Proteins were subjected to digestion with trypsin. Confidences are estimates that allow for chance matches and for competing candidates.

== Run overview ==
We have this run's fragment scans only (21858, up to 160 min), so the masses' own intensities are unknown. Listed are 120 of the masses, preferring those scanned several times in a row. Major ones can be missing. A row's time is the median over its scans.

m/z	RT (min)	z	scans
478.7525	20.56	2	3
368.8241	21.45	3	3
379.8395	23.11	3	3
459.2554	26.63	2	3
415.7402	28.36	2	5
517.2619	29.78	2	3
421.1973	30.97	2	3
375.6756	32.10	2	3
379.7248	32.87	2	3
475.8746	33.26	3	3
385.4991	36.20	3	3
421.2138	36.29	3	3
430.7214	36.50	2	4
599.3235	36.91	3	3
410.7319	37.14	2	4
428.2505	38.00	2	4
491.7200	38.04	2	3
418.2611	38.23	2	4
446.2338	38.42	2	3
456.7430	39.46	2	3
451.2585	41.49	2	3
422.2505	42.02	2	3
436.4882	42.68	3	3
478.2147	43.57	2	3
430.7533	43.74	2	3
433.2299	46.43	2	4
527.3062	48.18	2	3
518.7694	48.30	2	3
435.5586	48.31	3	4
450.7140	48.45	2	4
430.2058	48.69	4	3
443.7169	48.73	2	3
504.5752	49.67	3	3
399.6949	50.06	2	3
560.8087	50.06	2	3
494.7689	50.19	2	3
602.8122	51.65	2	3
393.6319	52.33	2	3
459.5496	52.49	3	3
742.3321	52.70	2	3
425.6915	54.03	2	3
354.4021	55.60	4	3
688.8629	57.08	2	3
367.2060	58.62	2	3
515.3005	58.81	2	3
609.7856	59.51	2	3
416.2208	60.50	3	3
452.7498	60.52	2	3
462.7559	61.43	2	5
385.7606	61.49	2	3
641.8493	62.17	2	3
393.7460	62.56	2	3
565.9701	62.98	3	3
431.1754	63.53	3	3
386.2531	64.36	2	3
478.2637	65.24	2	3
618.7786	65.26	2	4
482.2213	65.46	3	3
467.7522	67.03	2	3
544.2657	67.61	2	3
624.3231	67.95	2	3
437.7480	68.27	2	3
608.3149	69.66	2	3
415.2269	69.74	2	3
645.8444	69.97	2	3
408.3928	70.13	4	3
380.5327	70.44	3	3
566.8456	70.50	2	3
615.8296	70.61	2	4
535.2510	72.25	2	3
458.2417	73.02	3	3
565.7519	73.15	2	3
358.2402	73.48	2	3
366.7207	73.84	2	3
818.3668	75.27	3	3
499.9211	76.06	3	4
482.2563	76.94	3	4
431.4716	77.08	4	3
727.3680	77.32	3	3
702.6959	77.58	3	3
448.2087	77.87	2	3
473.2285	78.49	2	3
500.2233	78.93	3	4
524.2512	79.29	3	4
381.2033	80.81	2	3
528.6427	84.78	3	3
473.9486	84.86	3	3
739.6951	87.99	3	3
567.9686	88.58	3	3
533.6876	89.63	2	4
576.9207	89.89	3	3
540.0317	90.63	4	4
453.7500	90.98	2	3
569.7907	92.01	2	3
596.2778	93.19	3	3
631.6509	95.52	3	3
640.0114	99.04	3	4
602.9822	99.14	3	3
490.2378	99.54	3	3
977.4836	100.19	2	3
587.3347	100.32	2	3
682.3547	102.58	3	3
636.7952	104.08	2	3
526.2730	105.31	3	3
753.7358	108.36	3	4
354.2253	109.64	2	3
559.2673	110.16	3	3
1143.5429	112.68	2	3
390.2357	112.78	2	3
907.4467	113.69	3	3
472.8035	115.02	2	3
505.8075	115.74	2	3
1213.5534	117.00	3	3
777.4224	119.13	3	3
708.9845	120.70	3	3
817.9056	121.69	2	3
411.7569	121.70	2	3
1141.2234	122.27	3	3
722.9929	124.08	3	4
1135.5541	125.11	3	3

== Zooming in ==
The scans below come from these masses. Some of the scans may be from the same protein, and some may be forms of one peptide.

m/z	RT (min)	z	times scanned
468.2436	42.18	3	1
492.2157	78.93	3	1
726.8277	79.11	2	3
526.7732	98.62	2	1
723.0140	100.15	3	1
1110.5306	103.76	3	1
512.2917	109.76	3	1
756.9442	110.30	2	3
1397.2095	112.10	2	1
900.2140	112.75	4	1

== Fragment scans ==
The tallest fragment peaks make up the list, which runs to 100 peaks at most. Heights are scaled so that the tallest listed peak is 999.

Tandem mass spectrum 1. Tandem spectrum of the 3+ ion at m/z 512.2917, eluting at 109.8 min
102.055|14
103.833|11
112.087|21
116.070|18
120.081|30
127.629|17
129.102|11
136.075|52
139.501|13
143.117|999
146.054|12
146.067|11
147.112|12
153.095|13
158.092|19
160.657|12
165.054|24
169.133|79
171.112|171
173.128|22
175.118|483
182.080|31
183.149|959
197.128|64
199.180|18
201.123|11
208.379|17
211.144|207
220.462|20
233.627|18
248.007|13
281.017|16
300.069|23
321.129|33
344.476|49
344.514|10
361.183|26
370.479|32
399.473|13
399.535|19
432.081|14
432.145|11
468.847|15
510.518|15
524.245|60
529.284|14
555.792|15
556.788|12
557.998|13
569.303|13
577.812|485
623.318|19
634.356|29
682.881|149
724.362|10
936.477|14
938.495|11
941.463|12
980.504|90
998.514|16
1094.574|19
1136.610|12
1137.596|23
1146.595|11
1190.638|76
Proposed peptide: not identified

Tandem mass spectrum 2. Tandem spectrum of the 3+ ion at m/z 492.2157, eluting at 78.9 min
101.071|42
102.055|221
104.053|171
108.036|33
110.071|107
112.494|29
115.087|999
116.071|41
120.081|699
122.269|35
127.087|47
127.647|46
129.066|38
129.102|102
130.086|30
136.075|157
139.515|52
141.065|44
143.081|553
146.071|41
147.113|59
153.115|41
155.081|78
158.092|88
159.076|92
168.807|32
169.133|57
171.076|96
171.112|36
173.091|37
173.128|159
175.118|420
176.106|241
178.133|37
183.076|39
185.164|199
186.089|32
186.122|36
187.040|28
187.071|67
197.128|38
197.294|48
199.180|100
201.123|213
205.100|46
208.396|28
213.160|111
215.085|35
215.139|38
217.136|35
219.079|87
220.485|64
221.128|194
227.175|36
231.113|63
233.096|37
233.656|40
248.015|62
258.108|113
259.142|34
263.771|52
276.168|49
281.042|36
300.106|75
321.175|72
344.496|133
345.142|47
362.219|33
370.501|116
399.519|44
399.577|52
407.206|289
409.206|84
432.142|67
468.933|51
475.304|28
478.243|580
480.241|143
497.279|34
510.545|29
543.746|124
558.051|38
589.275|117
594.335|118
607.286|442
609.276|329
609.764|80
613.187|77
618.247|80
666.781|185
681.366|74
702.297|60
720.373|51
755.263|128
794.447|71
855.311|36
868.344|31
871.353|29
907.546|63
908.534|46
Proposed peptide: AADMTGADIEAMTR + a sodium ion in place of a proton (+21.982 Da) (site open) [90%]
Marked peaks:
a2: 115.087
y4: 478.243
b2: 143.081
y5: 607.286
y1: 175.118
y3: 407.206
Imm-E: 102.055
y12^2+: 666.781
Imm-M: 104.053
b8: 755.263
y10^2+: 543.746
y5-H2O: 589.275
b3: 258.108
internal-TG: 159.076
y1-NH3: 158.092
b7: 618.247
internal-AD: 187.071
y4-NH3^2+: 231.113
y13^2+: 702.297
y6: 720.373
y2: 276.168
internal-MT-CO: 205.100
internal-TG-H2O: 141.065
internal-GA-CO: 101.071
internal-GA: 129.066
internal-MT: 233.096
internal-MT-H2O: 215.085
y2-NH3: 259.142
b9: 868.344

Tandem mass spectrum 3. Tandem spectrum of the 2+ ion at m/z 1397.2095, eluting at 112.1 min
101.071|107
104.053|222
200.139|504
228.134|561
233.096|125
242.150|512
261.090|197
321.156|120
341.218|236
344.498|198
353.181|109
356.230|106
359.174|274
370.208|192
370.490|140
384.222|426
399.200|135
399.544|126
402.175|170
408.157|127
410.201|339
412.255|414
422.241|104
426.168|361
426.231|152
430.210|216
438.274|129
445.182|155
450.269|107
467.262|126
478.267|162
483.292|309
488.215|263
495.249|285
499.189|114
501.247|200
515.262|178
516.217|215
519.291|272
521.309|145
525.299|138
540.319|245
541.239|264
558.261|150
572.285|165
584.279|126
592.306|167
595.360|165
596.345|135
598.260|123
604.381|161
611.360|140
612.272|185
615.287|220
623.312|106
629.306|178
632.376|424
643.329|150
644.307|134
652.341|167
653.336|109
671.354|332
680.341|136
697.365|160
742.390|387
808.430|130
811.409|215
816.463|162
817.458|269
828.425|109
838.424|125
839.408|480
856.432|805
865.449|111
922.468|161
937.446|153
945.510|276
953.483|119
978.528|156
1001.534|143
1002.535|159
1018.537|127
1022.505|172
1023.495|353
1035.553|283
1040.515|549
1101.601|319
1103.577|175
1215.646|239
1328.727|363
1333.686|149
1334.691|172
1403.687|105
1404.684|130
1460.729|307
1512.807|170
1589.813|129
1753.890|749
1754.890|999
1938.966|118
Proposed peptide: LQVAAGMANPSPPVGPALGQQGVNIMEF [99%]
Marked peaks:
y17 isotope: 1754.890
b9: 856.432
y17: 1753.890
b11: 1040.515
b2: 242.150
b9-NH3: 839.408
internal-GVNI: 384.222
b4: 412.255
b8: 742.390
y3: 426.168
b11-NH3: 1023.495
b7: 671.354
b5: 483.292
y14: 1460.729
internal-NIM: 359.174
internal-PPVGPA: 519.291
internal-NIME: 488.215
b6: 540.319
b3: 341.218
Imm-M: 104.053
internal-QVAA: 370.208
b11-H2O: 1022.505
b14 isotope: 1334.691
internal-PSPPV: 478.267
y8: 937.446
b14: 1333.686
internal-QGVN: 399.200
y13 isotope: 1404.684
y3-H2O: 408.157
internal-PALGQ: 467.262
b9-H2O: 838.424
b10: 953.483
b7-H2O: 653.336
Imm-Q: 101.071
y13: 1403.687
internal-PVGPA: 422.241

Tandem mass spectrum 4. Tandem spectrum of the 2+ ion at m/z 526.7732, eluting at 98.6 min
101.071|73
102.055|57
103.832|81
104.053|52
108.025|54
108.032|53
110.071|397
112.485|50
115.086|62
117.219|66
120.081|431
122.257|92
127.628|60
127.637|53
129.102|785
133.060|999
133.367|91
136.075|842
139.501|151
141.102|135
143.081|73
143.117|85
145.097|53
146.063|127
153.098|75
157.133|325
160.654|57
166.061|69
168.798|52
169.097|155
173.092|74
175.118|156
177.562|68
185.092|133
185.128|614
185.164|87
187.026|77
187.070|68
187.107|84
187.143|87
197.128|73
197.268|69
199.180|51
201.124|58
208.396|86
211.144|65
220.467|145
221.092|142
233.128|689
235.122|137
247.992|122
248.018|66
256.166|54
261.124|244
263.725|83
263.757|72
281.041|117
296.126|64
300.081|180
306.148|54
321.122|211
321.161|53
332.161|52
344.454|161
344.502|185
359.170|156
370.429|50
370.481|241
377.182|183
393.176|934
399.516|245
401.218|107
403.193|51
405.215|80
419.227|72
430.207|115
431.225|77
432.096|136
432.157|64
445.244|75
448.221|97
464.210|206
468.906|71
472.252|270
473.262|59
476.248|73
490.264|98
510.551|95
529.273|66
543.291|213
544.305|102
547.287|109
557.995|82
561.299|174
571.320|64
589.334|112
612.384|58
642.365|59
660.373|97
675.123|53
Proposed peptide: TAYQITEAR [25%]
Marked peaks:
Imm-Y: 136.075
b4: 464.210
y1: 175.118
y5: 589.334
b2: 173.092
Imm-Q: 101.071
y4: 476.248
y5-H2O: 571.320
Imm-E: 102.055
a2: 145.097

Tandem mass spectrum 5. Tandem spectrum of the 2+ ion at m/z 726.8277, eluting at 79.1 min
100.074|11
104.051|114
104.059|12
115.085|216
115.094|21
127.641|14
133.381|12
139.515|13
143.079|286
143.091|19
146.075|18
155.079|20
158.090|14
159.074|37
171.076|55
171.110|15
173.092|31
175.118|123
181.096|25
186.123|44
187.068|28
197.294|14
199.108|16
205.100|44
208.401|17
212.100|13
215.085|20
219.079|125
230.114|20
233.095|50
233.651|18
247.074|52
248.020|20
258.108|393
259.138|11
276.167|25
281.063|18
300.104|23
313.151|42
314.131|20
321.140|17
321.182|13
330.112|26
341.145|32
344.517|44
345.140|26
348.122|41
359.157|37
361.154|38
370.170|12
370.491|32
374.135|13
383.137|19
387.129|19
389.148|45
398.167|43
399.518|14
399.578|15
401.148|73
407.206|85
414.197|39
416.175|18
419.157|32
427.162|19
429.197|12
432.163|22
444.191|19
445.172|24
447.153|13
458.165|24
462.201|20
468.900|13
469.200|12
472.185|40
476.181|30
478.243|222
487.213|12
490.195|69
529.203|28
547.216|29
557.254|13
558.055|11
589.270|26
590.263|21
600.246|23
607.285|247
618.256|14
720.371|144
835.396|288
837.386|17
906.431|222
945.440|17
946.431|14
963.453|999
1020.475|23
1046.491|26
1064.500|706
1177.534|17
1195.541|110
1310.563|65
Against scan 2, this peptide measures about 21.98 Da lighter. Recurring here: scan 2's b3, b7, y1, y2, y3, y4, y5 and y6.
Proposed peptide: AADMTGADIEAMTR [99%]
Marked peaks:
y9: 963.453
y10: 1064.500
b3: 258.108
y7: 835.396
b2: 143.079
y5: 607.285
y8: 906.431
y4: 478.243
a2: 115.085
y6: 720.371
internal-DM-CO: 219.079
y1: 175.118
Imm-M: 104.051
y11: 1195.541
y3: 407.206
b5: 490.195
y12: 1310.563
internal-DM: 247.074
internal-MT: 233.095
b4: 389.148
internal-MT-CO: 205.100
internal-DMT: 348.122
b5-H2O: 472.185
a4: 361.154
internal-TG: 159.074
internal-ADMT: 419.157
b6: 547.216
b6-H2O: 529.203
y5-H2O: 589.270
internal-TGAD: 345.140
internal-DMT-H2O: 330.112
y10-H2O: 1046.491
y2: 276.167
b7-H2O: 600.246
y5-NH3: 590.263
internal-MT-H2O: 215.085
a5: 462.201
a3: 230.114
y9-H2O: 945.440
y11-H2O: 1177.534
b7: 618.256
y1-NH3: 158.090
y9-NH3: 946.431
internal-ADIE: 429.197
y2-NH3: 259.138

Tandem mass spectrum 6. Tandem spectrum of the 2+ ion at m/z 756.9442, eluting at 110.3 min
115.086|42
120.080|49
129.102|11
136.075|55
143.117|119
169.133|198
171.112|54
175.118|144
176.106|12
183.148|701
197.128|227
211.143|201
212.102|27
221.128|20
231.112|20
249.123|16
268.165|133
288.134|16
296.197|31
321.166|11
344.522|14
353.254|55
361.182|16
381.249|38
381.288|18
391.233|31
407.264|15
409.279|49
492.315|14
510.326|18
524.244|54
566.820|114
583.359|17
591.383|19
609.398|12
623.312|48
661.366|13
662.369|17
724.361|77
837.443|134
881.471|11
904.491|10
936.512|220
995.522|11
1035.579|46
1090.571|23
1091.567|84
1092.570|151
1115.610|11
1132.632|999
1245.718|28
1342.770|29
Proposed peptide: GLPIPVVITVYADR [99%]
Marked peaks:
y10: 1132.632
internal-LP-CO: 183.148
internal-PV: 197.128
y8: 936.512
internal-LP: 211.143
internal-PV-CO: 169.133
y1: 175.118
y7: 837.443
b3: 268.165
a2: 143.117
y10^2+: 566.820
y6: 724.361
Imm-Y: 136.075
a4: 353.254
y4: 524.244
b2: 171.112
internal-IPVV: 409.279
y5: 623.312
y9: 1035.579
b4: 381.249
internal-PVV: 296.197
y12: 1342.770
y11: 1245.718
internal-PVVIT: 510.326
y3: 361.182
internal-PIPV: 407.264
internal-PVVITV: 609.398
y10-NH3: 1115.610

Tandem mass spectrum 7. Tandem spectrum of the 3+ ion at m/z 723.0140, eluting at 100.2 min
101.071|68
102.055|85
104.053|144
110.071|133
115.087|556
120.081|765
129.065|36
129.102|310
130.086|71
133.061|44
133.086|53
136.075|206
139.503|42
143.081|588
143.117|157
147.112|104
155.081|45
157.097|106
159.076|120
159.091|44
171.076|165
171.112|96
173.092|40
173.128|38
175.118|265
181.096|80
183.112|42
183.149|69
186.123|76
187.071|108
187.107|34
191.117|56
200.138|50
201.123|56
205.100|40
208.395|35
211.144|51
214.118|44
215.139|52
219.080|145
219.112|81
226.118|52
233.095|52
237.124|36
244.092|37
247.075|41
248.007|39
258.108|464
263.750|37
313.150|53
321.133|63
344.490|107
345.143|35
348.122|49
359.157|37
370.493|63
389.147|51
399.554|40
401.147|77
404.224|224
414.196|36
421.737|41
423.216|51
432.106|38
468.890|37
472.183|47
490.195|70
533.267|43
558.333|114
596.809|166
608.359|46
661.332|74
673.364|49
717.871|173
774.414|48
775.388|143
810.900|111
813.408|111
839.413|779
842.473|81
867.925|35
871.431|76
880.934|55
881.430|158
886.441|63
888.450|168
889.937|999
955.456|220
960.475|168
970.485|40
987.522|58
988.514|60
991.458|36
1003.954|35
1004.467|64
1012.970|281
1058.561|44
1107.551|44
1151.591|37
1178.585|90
Relative to scan 5, this peptide measures about 714.38 Da heavier. Shared peaks include that scan's b2, b3, b4, b5 and y1.
Proposed peptide: AADMTGADIEAMTRSIEGTAR [90%]
Marked peaks:
y17^2+: 889.937
y16^2+: 839.413
b2: 143.081
a2: 115.087
b3: 258.108
y19^2+: 1012.970
y1: 175.118
y4: 404.224
y18^2+: 955.456
y13^2+: 717.871
y11^2+: 596.809
y17-NH3^2+: 881.430
internal-DM-CO: 219.080
Imm-M: 104.053
y14^2+: 775.388
internal-TG: 159.076
y15^2+: 810.900
internal-AD: 187.071
Imm-E: 102.055
y12^2+: 661.332
b5: 490.195
internal-GA-CO: 101.071
internal-SI: 201.123
y17-H2O^2+: 880.934
internal-MT: 233.095
b4: 389.147
internal-DMT: 348.122
b5-H2O: 472.183
internal-TA-H2O: 155.081
y5: 533.267
internal-SI-H2O: 183.112
internal-DM: 247.075
internal-TA: 173.092
internal-MT-CO: 205.100
internal-SI-CO: 173.128
internal-EGTA: 359.157
internal-GAD: 244.092
internal-GA: 129.065
Probable second peptide in the scan: ERIEGVEFFAVNTDAQALR (3+), giving y5 558.333, y6 673.364, y7 774.414, b7 813.408, y8 888.450, b8 960.475, y9 987.522, y10 1058.561, b9 1107.551, b10 1178.585

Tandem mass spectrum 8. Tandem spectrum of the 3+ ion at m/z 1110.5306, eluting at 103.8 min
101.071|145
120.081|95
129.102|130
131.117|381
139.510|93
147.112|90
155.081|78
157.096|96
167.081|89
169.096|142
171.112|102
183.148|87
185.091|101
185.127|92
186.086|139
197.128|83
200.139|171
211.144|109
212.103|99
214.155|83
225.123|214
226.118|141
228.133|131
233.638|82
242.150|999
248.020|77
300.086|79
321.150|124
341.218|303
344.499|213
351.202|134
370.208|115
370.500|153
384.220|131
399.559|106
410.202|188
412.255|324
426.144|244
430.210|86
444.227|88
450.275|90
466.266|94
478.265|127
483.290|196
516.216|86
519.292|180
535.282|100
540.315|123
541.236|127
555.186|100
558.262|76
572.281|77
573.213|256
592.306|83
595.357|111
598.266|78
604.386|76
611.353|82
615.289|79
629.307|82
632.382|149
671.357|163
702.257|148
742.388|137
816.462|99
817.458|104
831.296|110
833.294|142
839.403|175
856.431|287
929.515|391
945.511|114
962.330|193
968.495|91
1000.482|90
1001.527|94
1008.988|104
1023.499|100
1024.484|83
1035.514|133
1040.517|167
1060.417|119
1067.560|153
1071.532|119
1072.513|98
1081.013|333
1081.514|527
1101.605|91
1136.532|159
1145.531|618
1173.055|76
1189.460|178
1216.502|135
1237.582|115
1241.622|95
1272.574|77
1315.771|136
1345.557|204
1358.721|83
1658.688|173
Compared with scan 3, the neutral mass is about 536.17 Da heavier. Recurring here: that scan's b3, b4, b5, b6, b7, b8, b9 and b11. Shifted by that mass: scan 3's y3 to 962.330 (y5 here).
Proposed peptide: LQVAAGMANPSPPVGPALGQQGVNIMEFC[Glutathione]K [90%]
Marked peaks:
b2: 242.150
y19^2+: 1145.531
b4: 412.255
b3: 341.218
b9: 856.431
b2-NH3: 225.123
y9: 1345.557
b5: 483.290
y5: 962.330
internal-PPVGPA: 519.292
y7: 1189.460
b9-NH3: 839.403
y12: 1658.688
b11: 1040.517
b7: 671.357
y19-H2O^2+: 1136.532
y3: 702.257
Imm-Q: 101.071
internal-GPA: 226.118
b8: 742.388
internal-PPVG: 351.202
internal-GVNI: 384.220
y1-H2O: 129.102
internal-PSPPV: 478.265
b6: 540.315
y21^2+: 1237.582
internal-QVAA: 370.208
y4: 831.296
internal-PSPPVG: 535.282
b11-NH3: 1023.499
y2: 555.186
Imm-F: 120.081
b5-NH3: 466.266
y1: 147.112
a2: 214.155

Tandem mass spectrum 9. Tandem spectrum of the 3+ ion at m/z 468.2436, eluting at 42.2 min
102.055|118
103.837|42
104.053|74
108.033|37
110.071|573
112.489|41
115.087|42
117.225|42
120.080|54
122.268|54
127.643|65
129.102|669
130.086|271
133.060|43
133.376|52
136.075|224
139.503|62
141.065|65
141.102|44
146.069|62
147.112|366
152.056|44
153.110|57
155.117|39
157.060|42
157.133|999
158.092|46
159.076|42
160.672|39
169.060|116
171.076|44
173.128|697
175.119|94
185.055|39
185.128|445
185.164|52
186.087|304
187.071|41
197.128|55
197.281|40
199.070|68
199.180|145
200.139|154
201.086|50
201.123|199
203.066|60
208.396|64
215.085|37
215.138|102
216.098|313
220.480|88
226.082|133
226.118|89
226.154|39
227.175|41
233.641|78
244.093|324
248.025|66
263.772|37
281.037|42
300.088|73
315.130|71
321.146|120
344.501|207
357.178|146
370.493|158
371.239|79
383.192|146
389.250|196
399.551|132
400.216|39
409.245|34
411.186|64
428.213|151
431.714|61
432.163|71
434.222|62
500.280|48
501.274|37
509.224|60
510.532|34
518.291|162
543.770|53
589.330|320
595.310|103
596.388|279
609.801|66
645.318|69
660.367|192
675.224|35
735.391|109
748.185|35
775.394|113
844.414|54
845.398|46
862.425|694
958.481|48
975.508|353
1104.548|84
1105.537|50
Proposed peptide: RLTEQDAAELEK [90%]
Marked peaks:
y1: 147.112
y5: 589.330
y1-NH3: 130.086
y3: 389.250
y6: 660.367
y4: 518.291
Imm-E: 102.055
y7: 775.394
b3: 371.239
b8-H2O^2+: 434.222
b4: 500.280

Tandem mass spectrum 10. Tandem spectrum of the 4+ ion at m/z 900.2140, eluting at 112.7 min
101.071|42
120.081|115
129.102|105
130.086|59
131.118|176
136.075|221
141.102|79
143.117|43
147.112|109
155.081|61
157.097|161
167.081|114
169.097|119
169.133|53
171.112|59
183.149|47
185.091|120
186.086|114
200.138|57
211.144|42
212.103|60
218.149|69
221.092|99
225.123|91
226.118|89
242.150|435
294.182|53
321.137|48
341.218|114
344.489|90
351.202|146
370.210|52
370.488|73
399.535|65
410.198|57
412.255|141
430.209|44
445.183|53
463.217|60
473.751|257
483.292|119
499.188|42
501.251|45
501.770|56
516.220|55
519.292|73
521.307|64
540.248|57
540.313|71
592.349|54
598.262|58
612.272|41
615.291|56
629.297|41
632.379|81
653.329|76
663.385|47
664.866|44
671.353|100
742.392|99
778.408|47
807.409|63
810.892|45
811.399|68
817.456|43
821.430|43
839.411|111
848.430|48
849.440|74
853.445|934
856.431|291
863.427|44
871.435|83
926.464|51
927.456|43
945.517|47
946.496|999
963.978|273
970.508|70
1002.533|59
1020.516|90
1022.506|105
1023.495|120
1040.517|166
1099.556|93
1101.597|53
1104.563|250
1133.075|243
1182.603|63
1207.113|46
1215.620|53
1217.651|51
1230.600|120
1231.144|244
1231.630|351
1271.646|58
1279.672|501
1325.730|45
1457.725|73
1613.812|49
Proposed peptide: unassigned

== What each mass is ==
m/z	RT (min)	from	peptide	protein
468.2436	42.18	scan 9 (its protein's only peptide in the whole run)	RLTEQDAAELEK	msp3 (rests on one peptide)
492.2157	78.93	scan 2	AADMTGADIEAMTR, carrying a sodium ion in place of a proton (+21.982 Da) at an undetermined site	rplK
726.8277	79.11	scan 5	AADMTGADIEAMTR	rplK
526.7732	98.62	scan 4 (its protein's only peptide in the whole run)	TAYQITEAR (only a guess)	yhcN, if the peptide is right (rests on one peptide)
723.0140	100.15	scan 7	AADMTGADIEAMTRSIEGTAR	rplK
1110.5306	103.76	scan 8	LQVAAGMANPSPPVGPALGQQGVNIMEFC[Glutathione]K	rplK
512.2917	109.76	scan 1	no label	-
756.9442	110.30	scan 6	GLPIPVVITVYADR	rplK
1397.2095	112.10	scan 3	LQVAAGMANPSPPVGPALGQQGVNIMEF	rplK
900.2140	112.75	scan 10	no label	-

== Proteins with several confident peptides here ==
- Scans 2, 3, 5, 6, 7 and 8: 5 peptides of Large ribosomal subunit protein uL11 (rplK, P0A7J9, Escherichia coli). These scans cover residues 11-40, 52-65 and 114-134 of its 142 residues.